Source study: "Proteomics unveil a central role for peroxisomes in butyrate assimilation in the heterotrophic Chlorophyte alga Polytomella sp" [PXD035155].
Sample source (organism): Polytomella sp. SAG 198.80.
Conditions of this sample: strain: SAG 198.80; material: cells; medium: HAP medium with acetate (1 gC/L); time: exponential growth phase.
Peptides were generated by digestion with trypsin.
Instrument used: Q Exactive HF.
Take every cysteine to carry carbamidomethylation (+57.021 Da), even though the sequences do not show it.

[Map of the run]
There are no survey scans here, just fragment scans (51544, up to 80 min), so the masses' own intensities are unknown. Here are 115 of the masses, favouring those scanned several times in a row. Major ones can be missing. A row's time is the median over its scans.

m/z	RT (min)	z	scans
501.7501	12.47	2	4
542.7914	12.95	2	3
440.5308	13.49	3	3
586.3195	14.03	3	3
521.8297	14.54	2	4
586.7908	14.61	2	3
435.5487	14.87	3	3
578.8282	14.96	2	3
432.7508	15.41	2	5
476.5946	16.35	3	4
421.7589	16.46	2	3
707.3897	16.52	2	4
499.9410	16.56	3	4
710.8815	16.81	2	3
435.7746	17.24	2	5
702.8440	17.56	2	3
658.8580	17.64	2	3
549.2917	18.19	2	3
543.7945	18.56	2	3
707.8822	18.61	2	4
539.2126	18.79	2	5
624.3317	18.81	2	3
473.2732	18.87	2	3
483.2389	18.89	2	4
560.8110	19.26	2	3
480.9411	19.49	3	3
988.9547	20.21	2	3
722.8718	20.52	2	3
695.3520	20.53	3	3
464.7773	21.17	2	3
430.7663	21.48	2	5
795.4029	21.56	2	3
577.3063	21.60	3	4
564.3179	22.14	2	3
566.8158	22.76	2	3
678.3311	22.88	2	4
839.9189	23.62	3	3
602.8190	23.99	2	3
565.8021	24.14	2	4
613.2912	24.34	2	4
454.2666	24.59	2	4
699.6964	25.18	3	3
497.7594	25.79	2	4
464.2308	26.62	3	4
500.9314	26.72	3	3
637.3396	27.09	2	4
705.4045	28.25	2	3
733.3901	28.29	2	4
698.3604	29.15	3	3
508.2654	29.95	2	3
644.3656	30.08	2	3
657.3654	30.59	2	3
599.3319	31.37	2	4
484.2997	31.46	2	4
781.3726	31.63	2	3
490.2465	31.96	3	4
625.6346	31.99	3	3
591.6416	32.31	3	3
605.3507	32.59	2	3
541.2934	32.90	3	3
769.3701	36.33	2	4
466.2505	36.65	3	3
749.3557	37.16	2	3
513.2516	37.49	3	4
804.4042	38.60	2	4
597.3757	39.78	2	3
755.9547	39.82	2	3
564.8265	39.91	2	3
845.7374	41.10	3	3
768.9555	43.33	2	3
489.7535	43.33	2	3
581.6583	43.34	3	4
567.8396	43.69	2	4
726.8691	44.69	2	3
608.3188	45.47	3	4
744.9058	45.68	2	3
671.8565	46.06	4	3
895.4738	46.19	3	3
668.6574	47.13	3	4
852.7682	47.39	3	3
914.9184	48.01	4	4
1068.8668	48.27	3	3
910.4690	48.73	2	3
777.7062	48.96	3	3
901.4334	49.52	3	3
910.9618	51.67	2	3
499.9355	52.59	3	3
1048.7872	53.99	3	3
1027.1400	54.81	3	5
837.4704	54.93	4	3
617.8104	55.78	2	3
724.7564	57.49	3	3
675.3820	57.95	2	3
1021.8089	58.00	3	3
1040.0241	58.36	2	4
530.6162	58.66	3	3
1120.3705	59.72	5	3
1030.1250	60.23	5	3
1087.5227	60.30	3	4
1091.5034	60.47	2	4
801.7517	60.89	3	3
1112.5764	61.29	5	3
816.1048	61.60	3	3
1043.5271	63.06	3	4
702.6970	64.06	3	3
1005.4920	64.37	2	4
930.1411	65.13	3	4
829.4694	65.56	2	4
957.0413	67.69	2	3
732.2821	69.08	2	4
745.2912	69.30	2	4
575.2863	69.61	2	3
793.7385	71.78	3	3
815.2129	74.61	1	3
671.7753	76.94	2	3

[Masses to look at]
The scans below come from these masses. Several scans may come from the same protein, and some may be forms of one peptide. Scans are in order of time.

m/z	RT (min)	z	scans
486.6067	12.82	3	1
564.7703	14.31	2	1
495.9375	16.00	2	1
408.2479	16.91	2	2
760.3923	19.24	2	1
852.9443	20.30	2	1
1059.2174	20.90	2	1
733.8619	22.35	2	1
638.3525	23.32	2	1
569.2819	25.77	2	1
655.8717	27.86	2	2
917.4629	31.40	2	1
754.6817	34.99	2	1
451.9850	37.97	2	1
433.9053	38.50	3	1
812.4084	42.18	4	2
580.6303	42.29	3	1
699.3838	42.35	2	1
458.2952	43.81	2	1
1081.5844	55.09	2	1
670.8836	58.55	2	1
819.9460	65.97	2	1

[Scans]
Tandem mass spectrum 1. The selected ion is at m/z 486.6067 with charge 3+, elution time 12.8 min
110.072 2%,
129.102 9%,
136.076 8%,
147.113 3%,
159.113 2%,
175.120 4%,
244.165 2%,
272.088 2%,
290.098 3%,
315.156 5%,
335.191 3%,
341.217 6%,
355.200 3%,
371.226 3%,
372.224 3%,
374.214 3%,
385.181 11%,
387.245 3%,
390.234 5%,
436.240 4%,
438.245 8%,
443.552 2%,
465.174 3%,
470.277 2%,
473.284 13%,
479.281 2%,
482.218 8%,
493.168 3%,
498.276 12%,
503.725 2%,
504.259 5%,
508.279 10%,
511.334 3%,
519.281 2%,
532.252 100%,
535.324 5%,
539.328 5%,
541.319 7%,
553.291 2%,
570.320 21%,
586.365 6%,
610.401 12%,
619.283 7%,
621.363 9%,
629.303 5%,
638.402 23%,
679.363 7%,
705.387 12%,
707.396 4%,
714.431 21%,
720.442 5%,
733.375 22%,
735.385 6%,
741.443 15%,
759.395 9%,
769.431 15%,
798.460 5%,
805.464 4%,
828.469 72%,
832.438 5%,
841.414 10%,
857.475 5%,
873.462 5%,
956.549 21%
Peptide matches:
#1 VSSDLKNQIVQAR 99%
From: HTH cro/C1-type domain-containing protein (PPAR00522_LOCUS13668, A0A7S0V6A5, Polytomella parva)
Assignments:
159.11: a2
175.12: y1
272.09: internal SSD-H2O
290.10: internal SSD
341.22: internal QIV
374.21: y3
470.28: y8-NH3++
473.28: y4
535.32: y9++
586.37: y5
714.43: y6
828.47: y7
956.55: y8

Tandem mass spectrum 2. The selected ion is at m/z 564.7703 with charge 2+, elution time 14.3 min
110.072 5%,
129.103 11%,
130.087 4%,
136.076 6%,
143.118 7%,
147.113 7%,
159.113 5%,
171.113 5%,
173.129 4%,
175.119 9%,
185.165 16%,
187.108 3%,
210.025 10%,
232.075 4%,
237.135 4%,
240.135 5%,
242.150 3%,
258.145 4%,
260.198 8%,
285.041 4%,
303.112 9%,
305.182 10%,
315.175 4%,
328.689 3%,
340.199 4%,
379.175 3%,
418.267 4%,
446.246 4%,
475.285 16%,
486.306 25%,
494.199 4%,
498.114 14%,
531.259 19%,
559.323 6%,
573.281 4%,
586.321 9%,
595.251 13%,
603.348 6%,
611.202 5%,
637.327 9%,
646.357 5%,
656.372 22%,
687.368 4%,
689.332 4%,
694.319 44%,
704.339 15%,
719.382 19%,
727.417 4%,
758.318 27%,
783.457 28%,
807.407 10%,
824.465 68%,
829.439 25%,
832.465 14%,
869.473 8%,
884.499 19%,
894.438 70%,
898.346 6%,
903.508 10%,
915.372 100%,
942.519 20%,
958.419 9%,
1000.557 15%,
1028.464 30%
Peptide matches:
#1 AVSLYTDM[Oxidation]GR 90%
From: Uncharacterized protein (PPAR00522_LOCUS18841, A0A7S0VHJ8, Polytomella parva)
Assignments:
136.08: imm(Y)
143.12: a2
171.11: b2
175.12: y1
240.14: b3-H2O
258.15: b3
379.18: y3
494.20: y4
595.25: y5
694.32: y6-CH4SO
758.32: y6
894.44: y8-CH4SO
958.42: y8

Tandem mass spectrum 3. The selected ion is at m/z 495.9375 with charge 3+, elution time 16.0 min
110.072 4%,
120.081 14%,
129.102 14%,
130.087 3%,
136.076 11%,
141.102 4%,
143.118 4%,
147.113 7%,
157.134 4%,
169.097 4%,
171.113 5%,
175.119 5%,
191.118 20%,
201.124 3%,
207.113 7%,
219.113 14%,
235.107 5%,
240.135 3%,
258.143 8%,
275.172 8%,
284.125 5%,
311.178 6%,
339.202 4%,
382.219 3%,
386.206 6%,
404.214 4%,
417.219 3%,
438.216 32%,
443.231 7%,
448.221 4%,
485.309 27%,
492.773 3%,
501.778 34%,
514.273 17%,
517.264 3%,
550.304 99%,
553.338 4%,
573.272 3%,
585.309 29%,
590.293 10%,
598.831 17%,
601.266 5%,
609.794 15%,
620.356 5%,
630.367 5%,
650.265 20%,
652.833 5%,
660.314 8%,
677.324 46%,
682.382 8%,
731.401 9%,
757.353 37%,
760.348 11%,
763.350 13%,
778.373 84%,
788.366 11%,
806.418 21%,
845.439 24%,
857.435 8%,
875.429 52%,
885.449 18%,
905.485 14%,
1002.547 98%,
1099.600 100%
Peptide matches:
#1 AFAPPPVEKVESSK 99%
From: Uncharacterized protein (PPAR00522_LOCUS3535, A0A7S0URC0, Polytomella parva)
Assignments:
120.08: imm(F)
129.10: y1-H2O
130.09: y1-NH3
141.10: internal AP-CO
147.11: y1
169.10: internal AP
191.12: a2
219.11: b2
240.14: internal EK-H2O
258.14: internal EK
492.77: y9-H2O++
501.78: y9++
550.30: y10++
553.34: internal PVEKV
598.83: y11++
682.38: internal PVEKVE
1002.55: y9
1099.60: y10

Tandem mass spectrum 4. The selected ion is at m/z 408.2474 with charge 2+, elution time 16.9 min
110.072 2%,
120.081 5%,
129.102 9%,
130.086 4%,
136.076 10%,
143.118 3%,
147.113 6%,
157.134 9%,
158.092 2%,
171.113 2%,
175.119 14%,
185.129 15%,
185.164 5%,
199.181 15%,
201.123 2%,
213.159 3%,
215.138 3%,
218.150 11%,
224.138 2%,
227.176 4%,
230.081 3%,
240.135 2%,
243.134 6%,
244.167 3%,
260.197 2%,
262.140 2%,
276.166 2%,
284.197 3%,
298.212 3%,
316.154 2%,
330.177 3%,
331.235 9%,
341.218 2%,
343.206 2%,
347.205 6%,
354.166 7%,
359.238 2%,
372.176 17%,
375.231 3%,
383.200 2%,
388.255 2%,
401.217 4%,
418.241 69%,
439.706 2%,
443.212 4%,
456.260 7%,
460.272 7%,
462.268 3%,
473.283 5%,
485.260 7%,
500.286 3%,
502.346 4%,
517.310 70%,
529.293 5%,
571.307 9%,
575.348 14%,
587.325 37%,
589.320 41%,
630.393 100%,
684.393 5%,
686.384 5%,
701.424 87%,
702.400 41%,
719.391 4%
Peptide matches:
#1 ILEELAK 99%
From: Uncharacterized protein (PPAR00522_LOCUS3535, A0A7S0URC0, Polytomella parva)
Assignments:
129.10: y1-H2O
130.09: y1-NH3
147.11: y1
199.18: a2
201.12: y2-NH3
218.15: y2
227.18: b2
331.24: y3
354.17: internal LEE-H2O
372.18: internal LEE
443.21: internal EELA
460.27: y4
485.26: b4
571.31: y5-H2O
589.32: y5
684.39: y6-H2O
702.40: y6

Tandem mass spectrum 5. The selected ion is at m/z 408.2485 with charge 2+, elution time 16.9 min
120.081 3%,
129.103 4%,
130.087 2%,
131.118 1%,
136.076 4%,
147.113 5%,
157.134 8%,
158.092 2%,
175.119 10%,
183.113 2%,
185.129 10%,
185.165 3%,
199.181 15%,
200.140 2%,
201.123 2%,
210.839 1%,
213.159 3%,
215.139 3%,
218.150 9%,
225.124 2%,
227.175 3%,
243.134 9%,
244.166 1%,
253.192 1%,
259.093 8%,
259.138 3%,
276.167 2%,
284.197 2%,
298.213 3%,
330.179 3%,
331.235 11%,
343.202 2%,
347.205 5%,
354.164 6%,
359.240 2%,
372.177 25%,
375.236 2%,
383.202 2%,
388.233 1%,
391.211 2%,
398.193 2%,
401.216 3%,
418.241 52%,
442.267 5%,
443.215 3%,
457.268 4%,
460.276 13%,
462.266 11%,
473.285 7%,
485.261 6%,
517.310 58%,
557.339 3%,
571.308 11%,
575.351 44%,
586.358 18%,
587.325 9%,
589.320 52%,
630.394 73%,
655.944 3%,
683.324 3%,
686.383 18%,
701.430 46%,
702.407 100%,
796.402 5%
Same precursor as scan 4 and at about the same time. The peaks in common include scan 4's b2, b4, y1, y2, y3, y4, y5 and y6.
Peptide matches:
#1 ILEELAK 99%
From: Uncharacterized protein (PPAR00522_LOCUS3535, A0A7S0URC0, Polytomella parva)
Assignments:
129.10: y1-H2O
130.09: y1-NH3
147.11: y1
199.18: a2
200.14: y2-H2O
201.12: y2-NH3
218.15: y2
227.18: b2
331.24: y3
354.16: internal LEE-H2O
372.18: internal LEE
442.27: y4-H2O
443.22: internal EELA
457.27: a4
460.28: y4
485.26: b4
571.31: y5-H2O
589.32: y5
702.41: y6

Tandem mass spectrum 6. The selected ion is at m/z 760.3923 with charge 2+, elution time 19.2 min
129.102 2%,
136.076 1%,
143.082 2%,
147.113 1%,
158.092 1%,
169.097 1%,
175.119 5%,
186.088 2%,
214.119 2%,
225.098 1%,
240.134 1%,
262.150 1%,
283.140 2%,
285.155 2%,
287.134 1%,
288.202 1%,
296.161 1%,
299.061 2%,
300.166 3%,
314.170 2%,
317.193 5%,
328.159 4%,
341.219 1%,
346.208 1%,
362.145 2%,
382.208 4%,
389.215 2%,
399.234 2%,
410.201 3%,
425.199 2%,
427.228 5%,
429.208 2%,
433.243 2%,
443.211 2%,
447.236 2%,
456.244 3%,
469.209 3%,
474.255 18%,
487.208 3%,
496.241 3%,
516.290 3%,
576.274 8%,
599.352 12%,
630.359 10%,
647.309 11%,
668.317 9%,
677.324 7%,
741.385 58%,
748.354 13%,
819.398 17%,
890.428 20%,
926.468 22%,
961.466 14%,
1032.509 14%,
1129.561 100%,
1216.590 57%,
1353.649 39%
Peptide matches:
#1 KNYEAAAAAAAAAAAGK 99%
From: Uncharacterized protein (PPAR00522_LOCUS18954, A0A7S0YTP3, Polytomella parva)
Assignments:
129.10: y1-H2O
136.08: imm(Y)
147.11: y1
346.21: y4
410.20: b8++
630.36: y8
677.32: b6
748.35: b7
819.40: b8
890.43: b9
961.47: b10
1032.51: b11

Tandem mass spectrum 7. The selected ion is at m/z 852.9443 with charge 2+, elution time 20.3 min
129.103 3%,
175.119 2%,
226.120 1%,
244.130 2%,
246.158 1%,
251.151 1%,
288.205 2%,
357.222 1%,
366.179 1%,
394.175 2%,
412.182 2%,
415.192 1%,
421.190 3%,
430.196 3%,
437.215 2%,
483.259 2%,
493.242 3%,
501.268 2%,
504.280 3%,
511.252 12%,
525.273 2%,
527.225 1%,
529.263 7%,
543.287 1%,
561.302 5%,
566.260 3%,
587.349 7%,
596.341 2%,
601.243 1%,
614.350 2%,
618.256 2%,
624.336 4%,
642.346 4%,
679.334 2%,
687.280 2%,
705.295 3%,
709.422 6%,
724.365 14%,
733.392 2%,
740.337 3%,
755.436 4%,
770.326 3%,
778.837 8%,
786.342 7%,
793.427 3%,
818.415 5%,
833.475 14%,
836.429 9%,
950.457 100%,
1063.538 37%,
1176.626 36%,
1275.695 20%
Peptide matches:
#1 EGDKVLLPEYGGNSVK 90%
From: Protein groES (PPAR00522_LOCUS13549, A0A7S0V5Z7, Polytomella parva)
Assignments:
129.10: y1-H2O
244.13: internal DK
412.18: b4-H2O
430.20: b4
501.27: a5
504.28: y5
511.25: b5-H2O
529.26: b5
543.29: y6-H2O
561.30: y6
614.35: a6
618.26: internal PEYGGN
624.34: b6-H2O
642.35: b6
724.37: y7
755.44: b7
950.46: y9
1063.54: y10
1176.63: y11
1275.70: y12

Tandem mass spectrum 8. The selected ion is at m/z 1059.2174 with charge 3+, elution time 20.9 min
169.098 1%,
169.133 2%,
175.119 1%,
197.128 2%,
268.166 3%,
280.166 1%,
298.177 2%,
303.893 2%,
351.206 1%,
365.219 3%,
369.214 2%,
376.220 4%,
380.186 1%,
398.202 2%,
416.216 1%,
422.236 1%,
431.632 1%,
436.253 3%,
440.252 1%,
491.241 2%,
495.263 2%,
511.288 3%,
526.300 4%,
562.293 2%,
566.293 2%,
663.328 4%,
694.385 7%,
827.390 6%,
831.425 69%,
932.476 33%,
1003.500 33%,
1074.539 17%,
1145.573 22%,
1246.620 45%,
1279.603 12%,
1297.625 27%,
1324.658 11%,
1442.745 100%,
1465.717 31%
Peptide matches:
#1 AAQSN[Deamidated]GEIKPAASAPAPVAPVTAAATPATADASAK as its M+1 isotope 85%
From: Uncharacterized protein (PPAR00522_LOCUS3535, A0A7S0URC0, Polytomella parva)
Assignments:
169.10: internal PA
169.13: internal PV-CO
197.13: internal PV
268.17: internal APV
280.17: internal PVT-H2O
298.18: internal PVT
365.22: internal PAPV
369.21: internal APVT
376.22: y4
398.20: internal PAASA
416.22: y9++
436.25: internal PAPVA
440.25: internal PVTAA
491.24: y5
511.29: internal PVTAAA
562.29: y6
663.33: y7
831.43: y9
932.48: y10
1003.50: y11
1074.54: y12
1145.57: y13
1246.62: y14
1279.60: b14-H2O
1297.63: b14
1442.75: y16
1465.72: b16

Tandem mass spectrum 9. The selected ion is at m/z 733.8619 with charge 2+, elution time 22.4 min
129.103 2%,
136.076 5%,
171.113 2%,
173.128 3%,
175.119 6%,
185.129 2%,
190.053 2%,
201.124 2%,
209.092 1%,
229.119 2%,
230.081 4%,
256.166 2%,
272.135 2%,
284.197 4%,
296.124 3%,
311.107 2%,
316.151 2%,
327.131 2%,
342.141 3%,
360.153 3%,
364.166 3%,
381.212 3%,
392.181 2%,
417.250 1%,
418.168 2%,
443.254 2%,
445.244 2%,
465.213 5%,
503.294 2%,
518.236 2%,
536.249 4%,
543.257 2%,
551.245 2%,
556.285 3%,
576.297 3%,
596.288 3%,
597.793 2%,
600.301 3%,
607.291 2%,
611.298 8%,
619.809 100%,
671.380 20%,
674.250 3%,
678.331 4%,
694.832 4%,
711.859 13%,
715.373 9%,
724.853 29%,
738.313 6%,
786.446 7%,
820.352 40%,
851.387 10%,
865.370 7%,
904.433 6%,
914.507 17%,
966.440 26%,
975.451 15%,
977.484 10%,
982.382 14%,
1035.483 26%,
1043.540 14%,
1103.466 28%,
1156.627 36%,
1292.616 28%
Peptide matches:
#1 YM[Oxidation]LEQQQILER 95%
From: Uncharacterized protein (PPAR00522_LOCUS8131, A0A7S0YED7, Polytomella parva)
Assignments:
136.08: imm(Y)
175.12: y1
311.11: b2
417.25: y3
786.45: y6
914.51: y7
1043.54: y8
1156.63: y9
1292.62: b10

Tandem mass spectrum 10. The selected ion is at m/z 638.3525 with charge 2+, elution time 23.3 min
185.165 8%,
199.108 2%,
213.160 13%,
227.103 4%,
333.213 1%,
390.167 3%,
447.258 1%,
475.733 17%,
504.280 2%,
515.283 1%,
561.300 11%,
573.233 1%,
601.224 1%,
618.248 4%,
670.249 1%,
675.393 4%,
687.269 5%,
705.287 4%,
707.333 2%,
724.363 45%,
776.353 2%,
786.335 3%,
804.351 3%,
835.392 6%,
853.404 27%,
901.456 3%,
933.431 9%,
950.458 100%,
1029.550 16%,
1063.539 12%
Compared with scan 7, this peptide measures about 429.18 Da lighter. Recurring here: scan 7's y5, y6, y7, y9 and y10. Moved by the same mass: scan 7's b6 to 213.16 (b2 here).
Peptide matches:
#1 VLLPEYGGNSVK 99%
From: Protein groES (PPAR00522_LOCUS13549, A0A7S0V5Z7, Polytomella parva)
Assignments:
185.17: a2
199.11: internal PE-CO
213.16: b2
227.10: internal PE
333.21: y3
390.17: internal PEY
447.26: y4
475.73: y9++
504.28: y5
561.30: y6
618.25: internal PEYGGN
707.33: y7-NH3
724.36: y7
835.39: y8-H2O
853.40: y8
933.43: y9-NH3
950.46: y9
1063.54: y10

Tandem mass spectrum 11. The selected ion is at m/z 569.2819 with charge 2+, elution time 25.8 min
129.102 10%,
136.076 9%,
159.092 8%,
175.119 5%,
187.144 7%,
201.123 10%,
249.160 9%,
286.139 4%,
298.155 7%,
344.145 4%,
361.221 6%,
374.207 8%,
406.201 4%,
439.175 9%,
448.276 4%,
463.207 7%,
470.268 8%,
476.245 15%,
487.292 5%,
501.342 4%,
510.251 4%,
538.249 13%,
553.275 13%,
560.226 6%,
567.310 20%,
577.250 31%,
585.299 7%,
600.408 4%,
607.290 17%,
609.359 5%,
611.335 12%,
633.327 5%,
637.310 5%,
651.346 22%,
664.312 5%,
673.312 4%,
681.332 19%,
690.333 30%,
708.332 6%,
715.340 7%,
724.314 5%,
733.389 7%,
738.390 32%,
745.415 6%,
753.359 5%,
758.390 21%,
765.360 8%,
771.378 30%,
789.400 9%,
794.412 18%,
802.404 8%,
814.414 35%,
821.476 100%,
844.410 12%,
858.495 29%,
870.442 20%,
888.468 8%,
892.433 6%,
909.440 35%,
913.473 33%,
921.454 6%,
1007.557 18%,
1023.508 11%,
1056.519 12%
Peptide matches:
#1 DIDLQFSGSR 99%
From: Uncharacterized protein (PPAR00522_LOCUS18841, A0A7S0VHJ8, Polytomella parva)
Assignments:
175.12: y1
201.12: a2
344.15: b3
406.20: y4
553.28: y5
585.30: b5
664.31: y6-NH3
681.33: y6
715.34: b6-NH3
794.41: y7
892.43: y8-NH3
909.44: y8

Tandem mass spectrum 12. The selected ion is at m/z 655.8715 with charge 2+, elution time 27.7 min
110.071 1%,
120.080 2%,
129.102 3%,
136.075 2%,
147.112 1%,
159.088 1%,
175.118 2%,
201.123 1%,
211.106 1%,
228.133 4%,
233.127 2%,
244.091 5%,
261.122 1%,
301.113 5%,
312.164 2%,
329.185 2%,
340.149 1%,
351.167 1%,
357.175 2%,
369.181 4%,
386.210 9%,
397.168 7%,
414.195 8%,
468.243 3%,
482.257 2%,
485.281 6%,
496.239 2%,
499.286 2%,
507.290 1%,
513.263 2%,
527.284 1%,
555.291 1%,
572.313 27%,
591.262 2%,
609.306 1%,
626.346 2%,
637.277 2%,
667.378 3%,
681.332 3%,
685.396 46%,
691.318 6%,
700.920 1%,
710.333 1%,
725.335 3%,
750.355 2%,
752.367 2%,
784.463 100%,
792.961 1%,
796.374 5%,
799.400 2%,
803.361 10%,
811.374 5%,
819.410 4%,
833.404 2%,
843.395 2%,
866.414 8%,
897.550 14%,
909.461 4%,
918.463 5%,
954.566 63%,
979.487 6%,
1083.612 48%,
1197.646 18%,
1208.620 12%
Peptide matches:
#1 INEGIVISVGPGR 99%
From: Protein groES (PPAR00522_LOCUS13549, A0A7S0V5Z7, Polytomella parva)
Assignments:
175.12: y1
201.12: internal IS
211.11: b2-NH3
228.13: b2
244.09: internal NE
301.11: internal NEG
312.16: y3-NH3
340.15: b3-NH3
357.18: b3
369.18: y4-NH3
386.21: y4
397.17: b4-NH3
414.20: b4
485.28: y5
499.29: a5
527.28: b5
555.29: y6-NH3
572.31: y6
626.35: b6
667.38: y7-H2O
685.40: y7
784.46: y8
897.55: y9
954.57: y10
1083.61: y11
1197.65: y12

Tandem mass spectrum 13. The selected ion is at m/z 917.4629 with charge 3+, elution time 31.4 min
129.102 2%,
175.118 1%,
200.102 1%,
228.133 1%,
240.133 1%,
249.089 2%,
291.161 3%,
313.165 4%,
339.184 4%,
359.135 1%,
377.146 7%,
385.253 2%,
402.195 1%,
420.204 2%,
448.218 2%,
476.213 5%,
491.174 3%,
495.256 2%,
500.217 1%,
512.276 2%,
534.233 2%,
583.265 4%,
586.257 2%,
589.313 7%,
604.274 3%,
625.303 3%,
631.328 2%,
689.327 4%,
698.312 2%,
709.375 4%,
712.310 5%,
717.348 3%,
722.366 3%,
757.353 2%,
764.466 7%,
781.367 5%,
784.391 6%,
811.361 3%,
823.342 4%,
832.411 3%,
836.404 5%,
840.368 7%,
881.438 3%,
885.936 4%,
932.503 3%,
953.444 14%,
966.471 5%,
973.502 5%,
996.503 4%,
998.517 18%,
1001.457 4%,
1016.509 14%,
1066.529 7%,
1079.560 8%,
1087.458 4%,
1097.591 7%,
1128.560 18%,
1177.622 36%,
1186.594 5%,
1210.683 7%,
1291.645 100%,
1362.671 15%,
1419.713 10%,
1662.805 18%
Peptide matches:
#1 M[Oxidation]TQVQLAQAVNEKPQIIQEYESGK as its M+2 isotope 99%
From: HTH cro/C1-type domain-containing protein (PPAR00522_LOCUS13668, A0A7S0V6A5, Polytomella parva)
Assignments:
129.10: y1-H2O
200.10: internal AQ
228.13: internal QV
249.09: b2
291.16: y3
359.14: b3-H2O
377.15: b3
402.20: y4-H2O
420.20: y4
448.22: a4
476.21: b4
583.27: y5
586.26: b5-H2O
604.27: b5
709.38: internal PQIIQE
712.31: y6
717.35: b6
823.34: y7-NH3
840.37: y7
881.44: y15++
953.44: y8
1016.51: y18++
1066.53: y9
1128.56: y20-NH3++
1177.62: y21-H2O++
1186.59: y21++
1291.65: y11
1419.71: y12
1662.81: y14

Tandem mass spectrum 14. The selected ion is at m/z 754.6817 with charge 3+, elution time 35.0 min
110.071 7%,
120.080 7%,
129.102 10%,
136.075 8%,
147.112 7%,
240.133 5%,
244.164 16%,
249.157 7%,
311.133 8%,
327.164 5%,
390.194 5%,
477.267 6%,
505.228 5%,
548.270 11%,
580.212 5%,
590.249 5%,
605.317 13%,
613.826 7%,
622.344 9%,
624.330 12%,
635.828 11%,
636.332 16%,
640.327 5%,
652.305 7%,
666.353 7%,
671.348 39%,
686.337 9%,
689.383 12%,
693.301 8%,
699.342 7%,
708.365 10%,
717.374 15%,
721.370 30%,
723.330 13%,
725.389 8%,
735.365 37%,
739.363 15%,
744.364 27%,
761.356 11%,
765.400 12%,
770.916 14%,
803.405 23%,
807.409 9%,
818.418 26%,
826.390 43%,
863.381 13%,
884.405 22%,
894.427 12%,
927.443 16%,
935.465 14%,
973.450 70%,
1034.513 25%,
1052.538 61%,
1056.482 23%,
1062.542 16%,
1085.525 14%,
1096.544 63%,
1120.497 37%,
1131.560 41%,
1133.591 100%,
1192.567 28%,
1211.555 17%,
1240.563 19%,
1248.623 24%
Peptide matches:
#1 EAQLNEAGAGSIM[Oxidation]FSDFGTTAK as its M+1 isotope 85%
From: Fatty acid desaturase domain-containing protein (PPAR00522_LOCUS11977, A0A7S0V2X9, Polytomella parva)
Assignments:
120.08: imm(F)
129.10: y1-H2O
147.11: y1
311.13: b3-H2O
477.27: y5
624.33: y6
652.31: y12-NH3++
739.36: y7
826.39: y8
884.41: b9
973.45: y9
1120.50: y10

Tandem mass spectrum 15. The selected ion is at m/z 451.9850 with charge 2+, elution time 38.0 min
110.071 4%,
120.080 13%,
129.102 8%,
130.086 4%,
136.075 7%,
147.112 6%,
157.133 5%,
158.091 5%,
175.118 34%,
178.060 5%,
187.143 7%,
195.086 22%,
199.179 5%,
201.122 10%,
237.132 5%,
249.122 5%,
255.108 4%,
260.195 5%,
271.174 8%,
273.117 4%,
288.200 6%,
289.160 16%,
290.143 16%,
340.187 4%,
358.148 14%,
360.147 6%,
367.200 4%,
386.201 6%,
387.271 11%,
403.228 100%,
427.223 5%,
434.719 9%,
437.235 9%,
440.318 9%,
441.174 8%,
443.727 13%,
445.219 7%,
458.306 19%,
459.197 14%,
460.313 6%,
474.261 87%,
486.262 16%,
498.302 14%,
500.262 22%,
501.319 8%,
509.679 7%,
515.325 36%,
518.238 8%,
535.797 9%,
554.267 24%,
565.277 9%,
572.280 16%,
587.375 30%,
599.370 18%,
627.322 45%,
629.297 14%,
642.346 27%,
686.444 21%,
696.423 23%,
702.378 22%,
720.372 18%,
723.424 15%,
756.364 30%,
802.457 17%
Peptide matches: no reliable match

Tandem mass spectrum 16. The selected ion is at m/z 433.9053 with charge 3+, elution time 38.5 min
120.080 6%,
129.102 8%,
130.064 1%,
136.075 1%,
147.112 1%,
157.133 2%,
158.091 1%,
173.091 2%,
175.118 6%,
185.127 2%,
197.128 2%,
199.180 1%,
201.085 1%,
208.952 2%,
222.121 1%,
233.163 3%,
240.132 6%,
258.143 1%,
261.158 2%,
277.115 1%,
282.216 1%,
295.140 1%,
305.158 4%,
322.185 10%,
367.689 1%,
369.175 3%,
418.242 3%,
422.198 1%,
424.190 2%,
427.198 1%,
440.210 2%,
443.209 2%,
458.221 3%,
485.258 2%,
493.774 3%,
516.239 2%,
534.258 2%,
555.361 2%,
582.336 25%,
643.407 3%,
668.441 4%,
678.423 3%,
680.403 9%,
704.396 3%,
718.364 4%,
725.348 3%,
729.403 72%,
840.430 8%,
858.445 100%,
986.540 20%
Peptide matches:
#1 LAEKEFFLFR 99%
From: Protein groES (PPAR00522_LOCUS13549, A0A7S0V5Z7, Polytomella parva)
Assignments:
120.08: imm(F)
157.13: a2
158.09: y1-NH3
173.09: internal AE-CO
175.12: y1
185.13: b2
201.09: internal AE
233.16: internal FL-CO
240.13: internal EK-H2O
258.14: internal EK
261.16: internal FL
277.12: internal EF
295.14: internal FF
305.16: y2-NH3
322.19: y2
418.24: y3-NH3
458.22: internal AEKE
485.26: y7-NH3++
493.77: y7++
582.34: y4
729.40: y5
840.43: y6-H2O
858.45: y6
986.54: y7

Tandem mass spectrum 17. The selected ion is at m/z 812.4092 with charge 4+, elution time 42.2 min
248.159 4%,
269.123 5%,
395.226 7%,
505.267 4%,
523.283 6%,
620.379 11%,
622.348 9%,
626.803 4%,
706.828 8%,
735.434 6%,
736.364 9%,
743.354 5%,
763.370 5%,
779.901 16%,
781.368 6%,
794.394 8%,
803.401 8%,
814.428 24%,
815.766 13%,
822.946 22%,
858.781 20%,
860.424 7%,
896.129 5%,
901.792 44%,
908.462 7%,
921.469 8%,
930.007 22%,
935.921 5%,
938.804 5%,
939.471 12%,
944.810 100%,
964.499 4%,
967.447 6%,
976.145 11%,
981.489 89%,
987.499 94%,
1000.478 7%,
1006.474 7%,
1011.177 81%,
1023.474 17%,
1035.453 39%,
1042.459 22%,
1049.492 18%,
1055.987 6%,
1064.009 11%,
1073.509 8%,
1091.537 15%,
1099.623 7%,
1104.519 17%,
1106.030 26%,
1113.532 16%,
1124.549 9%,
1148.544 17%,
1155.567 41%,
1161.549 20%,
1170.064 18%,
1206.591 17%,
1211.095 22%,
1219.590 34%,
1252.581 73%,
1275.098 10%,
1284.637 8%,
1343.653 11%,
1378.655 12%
Peptide matches:
#1 GGTAQEEESLRDDLTPYREPPAVLVQFTK 99%
From: Uncharacterized protein (PPAR00522_LOCUS8131, A0A7S0YED7, Polytomella parva)
Assignments:
248.16: y2
269.12: b4-H2O
395.23: y3
505.27: y4-H2O
523.28: y4
622.35: y5
735.43: y6
781.37: b21+++
814.43: y14-NH3++
815.77: y21+++
822.95: y14++
858.78: y22+++
901.79: y23+++
930.01: y16++
944.81: y24+++
987.50: y25+++
1000.48: b27+++
1011.18: y26+++
1099.62: y10
1343.65: y23-NH3++

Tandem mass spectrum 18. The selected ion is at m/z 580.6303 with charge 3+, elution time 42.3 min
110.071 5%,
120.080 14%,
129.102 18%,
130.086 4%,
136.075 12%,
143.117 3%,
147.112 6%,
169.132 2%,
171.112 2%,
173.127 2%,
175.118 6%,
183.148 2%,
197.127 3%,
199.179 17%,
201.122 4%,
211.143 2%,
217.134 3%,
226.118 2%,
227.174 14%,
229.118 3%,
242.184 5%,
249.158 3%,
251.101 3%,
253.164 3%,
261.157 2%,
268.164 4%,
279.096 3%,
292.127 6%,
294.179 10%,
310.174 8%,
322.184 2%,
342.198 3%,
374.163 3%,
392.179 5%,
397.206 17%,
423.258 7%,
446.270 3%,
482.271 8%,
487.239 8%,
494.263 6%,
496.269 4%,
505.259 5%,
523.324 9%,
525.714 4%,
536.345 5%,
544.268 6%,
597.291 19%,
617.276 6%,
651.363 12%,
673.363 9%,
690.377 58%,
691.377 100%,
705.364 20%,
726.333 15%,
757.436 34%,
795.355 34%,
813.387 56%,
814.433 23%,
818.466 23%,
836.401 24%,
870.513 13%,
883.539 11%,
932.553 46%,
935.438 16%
Peptide matches:
#1 LRPDDESLYDLLYK 99%
From: PFU domain-containing protein (PPAR00522_LOCUS17306, A0A7S0VAT8, Polytomella parva)
Assignments:
129.10: y1-H2O
130.09: y1-NH3
136.08: imm(Y)
147.11: y1
175.12: b3-H2O++
253.16: b2-NH3
310.17: y2
342.20: internal DLL
392.18: internal LYD
423.26: y3
482.27: b4
505.26: internal LYDL
536.35: y4
597.29: b5
651.36: y5
726.33: b6
795.36: b7-H2O
813.39: b7
814.43: y6

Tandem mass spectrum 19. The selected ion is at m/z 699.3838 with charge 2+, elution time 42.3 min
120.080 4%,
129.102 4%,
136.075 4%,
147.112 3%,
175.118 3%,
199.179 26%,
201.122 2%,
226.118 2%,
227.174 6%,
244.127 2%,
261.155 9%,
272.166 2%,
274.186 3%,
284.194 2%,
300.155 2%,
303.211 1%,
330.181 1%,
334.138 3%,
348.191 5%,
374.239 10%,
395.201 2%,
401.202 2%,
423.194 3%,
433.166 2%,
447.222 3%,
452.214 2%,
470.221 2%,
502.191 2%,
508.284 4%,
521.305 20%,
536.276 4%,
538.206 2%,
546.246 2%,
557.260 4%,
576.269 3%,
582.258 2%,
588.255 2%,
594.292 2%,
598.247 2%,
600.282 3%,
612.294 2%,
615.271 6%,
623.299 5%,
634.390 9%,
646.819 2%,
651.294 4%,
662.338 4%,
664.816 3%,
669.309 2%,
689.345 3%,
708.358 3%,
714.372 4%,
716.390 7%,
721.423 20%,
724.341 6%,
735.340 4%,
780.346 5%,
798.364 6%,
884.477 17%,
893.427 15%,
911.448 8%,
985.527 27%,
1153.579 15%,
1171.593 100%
Peptide matches:
#1 LIGETYSLFLNK 99%
From: Uncharacterized protein (PPAR00522_LOCUS3535, A0A7S0URC0, Polytomella parva)
Assignments:
120.08: imm(F)
129.10: y1-H2O
136.08: imm(Y)
147.11: y1
199.18: a2
201.12: internal SL
227.17: b2
244.13: y2-NH3
261.16: y2
284.19: b3
300.16: internal IGE
330.18: internal SLF-H2O
348.19: internal SLF
374.24: y3
401.20: internal IGET
521.31: y4
634.39: y5
721.42: y6
884.48: y7
985.53: y8
1153.58: y10-H2O
1171.59: y10

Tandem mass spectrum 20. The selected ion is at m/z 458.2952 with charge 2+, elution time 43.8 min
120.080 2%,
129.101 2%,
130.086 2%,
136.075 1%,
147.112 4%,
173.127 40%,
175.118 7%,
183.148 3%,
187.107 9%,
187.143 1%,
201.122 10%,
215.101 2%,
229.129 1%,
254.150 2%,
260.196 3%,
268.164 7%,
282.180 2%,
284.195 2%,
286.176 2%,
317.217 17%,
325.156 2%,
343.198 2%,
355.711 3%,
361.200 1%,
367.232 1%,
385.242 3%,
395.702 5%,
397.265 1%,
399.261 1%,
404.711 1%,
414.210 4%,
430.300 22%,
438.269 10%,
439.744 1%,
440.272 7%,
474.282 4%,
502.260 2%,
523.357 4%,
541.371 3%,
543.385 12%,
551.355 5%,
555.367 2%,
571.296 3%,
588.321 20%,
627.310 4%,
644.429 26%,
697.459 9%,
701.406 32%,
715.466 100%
Peptide matches:
#1 SLATILGLK 99%
From: Uncharacterized protein (PPAR00522_LOCUS3535, A0A7S0URC0, Polytomella parva)
Assignments:
129.10: y1-H2O
130.09: y1-NH3
147.11: y1
173.13: a2
201.12: b2
254.15: b3-H2O
260.20: y2
268.16: internal LAT-H2O
284.20: internal ILG
286.18: internal LAT
317.22: y3
385.24: internal TILG
399.26: internal LATI
430.30: y4
543.39: y5
644.43: y6
697.46: y7-H2O
715.47: y7

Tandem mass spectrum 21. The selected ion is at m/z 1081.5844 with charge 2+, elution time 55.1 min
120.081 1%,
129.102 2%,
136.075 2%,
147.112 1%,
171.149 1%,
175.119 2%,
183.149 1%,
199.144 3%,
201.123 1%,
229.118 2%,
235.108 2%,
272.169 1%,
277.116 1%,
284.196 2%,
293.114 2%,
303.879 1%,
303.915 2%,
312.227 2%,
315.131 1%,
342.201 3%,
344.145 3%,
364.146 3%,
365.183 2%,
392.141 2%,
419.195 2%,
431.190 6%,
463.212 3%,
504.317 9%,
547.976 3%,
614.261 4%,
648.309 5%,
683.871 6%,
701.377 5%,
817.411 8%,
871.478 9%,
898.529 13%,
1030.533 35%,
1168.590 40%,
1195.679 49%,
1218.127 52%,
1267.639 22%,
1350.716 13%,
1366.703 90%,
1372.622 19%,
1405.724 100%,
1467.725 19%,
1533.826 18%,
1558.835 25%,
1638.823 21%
Peptide matches: unidentified

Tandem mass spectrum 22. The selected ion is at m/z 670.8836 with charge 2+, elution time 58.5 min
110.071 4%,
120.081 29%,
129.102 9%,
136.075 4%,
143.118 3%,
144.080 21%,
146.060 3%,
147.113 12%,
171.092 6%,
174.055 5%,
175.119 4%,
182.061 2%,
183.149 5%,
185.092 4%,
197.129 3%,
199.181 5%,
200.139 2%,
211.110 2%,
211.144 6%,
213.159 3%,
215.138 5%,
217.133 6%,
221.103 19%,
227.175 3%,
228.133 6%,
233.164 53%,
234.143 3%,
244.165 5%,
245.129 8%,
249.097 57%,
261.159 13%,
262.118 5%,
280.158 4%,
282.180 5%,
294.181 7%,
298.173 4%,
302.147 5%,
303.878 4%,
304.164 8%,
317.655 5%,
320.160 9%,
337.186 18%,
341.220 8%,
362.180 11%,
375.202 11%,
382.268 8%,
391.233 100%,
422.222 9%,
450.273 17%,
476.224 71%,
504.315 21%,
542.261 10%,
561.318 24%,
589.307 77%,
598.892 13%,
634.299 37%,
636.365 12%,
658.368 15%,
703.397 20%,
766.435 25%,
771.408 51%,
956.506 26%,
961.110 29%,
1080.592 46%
Peptide matches:
#1 FITTLNFLPFK 98%
From: Uncharacterized protein (PPAR00522_LOCUS21507, A0A7S0VNQ3, Polytomella parva)
Assignments:
120.08: imm(F)
129.10: y1-H2O
147.11: y1
233.16: a2
261.16: b2
294.18: y2
375.20: internal LNF
391.23: y3
504.32: y4

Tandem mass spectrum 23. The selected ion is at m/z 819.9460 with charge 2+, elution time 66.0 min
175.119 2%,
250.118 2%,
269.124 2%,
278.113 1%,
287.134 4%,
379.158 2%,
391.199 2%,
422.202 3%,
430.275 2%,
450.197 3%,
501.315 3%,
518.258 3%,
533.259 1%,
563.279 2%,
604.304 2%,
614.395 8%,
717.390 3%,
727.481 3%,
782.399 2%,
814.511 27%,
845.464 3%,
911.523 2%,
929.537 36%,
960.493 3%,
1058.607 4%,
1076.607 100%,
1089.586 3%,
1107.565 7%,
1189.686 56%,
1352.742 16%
Peptide matches:
#1 ATNYLFDSLLAALAR 99%
From: Uncharacterized protein (PPAR00522_LOCUS8131, A0A7S0YED7, Polytomella parva)
Assignments:
175.12: y1
250.12: internal NY-CO
269.12: b3-H2O
278.11: internal NY
287.13: b3
379.16: internal TNY
391.20: internal NYL
422.20: a4
430.28: y4
450.20: b4
501.32: y5
563.28: b5
614.40: y6
727.48: y7
814.51: y8
911.52: y9-H2O
929.54: y9
1058.61: y10-H2O
1076.61: y10
1189.69: y11
1352.74: y12

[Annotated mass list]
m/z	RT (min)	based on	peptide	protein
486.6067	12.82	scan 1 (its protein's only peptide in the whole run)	VSSDLKNQIVQAR	HTH cro/C1-type domain-containing protein (A0A7S0V6A5) (rests on one peptide)
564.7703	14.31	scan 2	AVSLYTDM[Oxidation]GR	Uncharacterized protein (A0A7S0VHJ8)
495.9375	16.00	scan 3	AFAPPPVEKVESSK	Uncharacterized protein (A0A7S0URC0)
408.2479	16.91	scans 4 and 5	ILEELAK	Uncharacterized protein (A0A7S0URC0)
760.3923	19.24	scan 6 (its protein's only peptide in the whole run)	KNYEAAAAAAAAAAAGK	Uncharacterized protein (A0A7S0YTP3) (rests on one peptide)
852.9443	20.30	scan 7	EGDKVLLPEYGGNSVK	Protein groES (A0A7S0V5Z7)
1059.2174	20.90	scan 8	AAQSN[Deamidated]GEIKPAASAPAPVAPVTAAATPATADASAK as its M+1 isotope	Uncharacterized protein (A0A7S0URC0)
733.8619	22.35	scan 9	YM[Oxidation]LEQQQILER	Uncharacterized protein (A0A7S0YED7)
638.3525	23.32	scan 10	VLLPEYGGNSVK	Protein groES (A0A7S0V5Z7)
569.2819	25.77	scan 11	DIDLQFSGSR	Uncharacterized protein (A0A7S0VHJ8)
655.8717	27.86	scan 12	INEGIVISVGPGR	Protein groES (A0A7S0V5Z7)
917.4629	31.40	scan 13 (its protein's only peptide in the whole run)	M[Oxidation]TQVQLAQAVNEKPQIIQEYESGK as its M+2 isotope	HTH cro/C1-type domain-containing protein (A0A7S0V6A5) (rests on one peptide)
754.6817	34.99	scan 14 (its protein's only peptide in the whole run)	EAQLNEAGAGSIM[Oxidation]FSDFGTTAK as its M+1 isotope	Fatty acid desaturase domain-containing protein (A0A7S0V2X9) (rests on one peptide)
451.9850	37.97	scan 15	not assigned	-
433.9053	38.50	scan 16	LAEKEFFLFR	Protein groES (A0A7S0V5Z7)
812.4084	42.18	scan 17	GGTAQEEESLRDDLTPYREPPAVLVQFTK	Uncharacterized protein (A0A7S0YED7)
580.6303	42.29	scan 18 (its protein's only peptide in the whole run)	LRPDDESLYDLLYK	PFU domain-containing protein (A0A7S0VAT8) (rests on one peptide)
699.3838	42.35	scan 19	LIGETYSLFLNK	Uncharacterized protein (A0A7S0URC0)
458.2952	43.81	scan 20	SLATILGLK	Uncharacterized protein (A0A7S0URC0)
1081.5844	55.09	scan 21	not assigned	-
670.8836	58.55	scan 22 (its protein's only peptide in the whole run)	FITTLNFLPFK	Uncharacterized protein (A0A7S0VNQ3) (rests on one peptide)
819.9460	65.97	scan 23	ATNYLFDSLLAALAR	Uncharacterized protein (A0A7S0YED7)

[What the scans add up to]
- Scans 1 and 13: 2 peptides of HTH cro/C1-type domain-containing protein (PPAR00522_LOCUS13668, A0A7S0V6A5, Polytomella parva). These scans cover residues 75-87 and 92-115 of its 136 residues.
- Scans 2 and 11: 2 peptides of Uncharacterized protein (PPAR00522_LOCUS18841, A0A7S0VHJ8, Polytomella parva). These scans cover residues 100-109 and 223-232 of its 299 residues.
- Scans 3, 4, 5, 8, 19 and 20: 5 peptides of Uncharacterized protein (PPAR00522_LOCUS3535, A0A7S0URC0, Polytomella parva). These scans cover residues 50-63, 141-152, 170-176, 185-193 and 218-252 of its 318 residues.
- Scans 7, 10, 12 and 16: 4 peptides of Protein groES (PPAR00522_LOCUS13549, A0A7S0V5Z7, Polytomella parva). These scans cover residues 37-49 and 63-88 of its 98 residues.
- Scans 9, 17 and 23: 3 peptides of Uncharacterized protein (PPAR00522_LOCUS8131, A0A7S0YED7, Polytomella parva). These scans cover residues 22-65 and 182-192 of its 273 residues.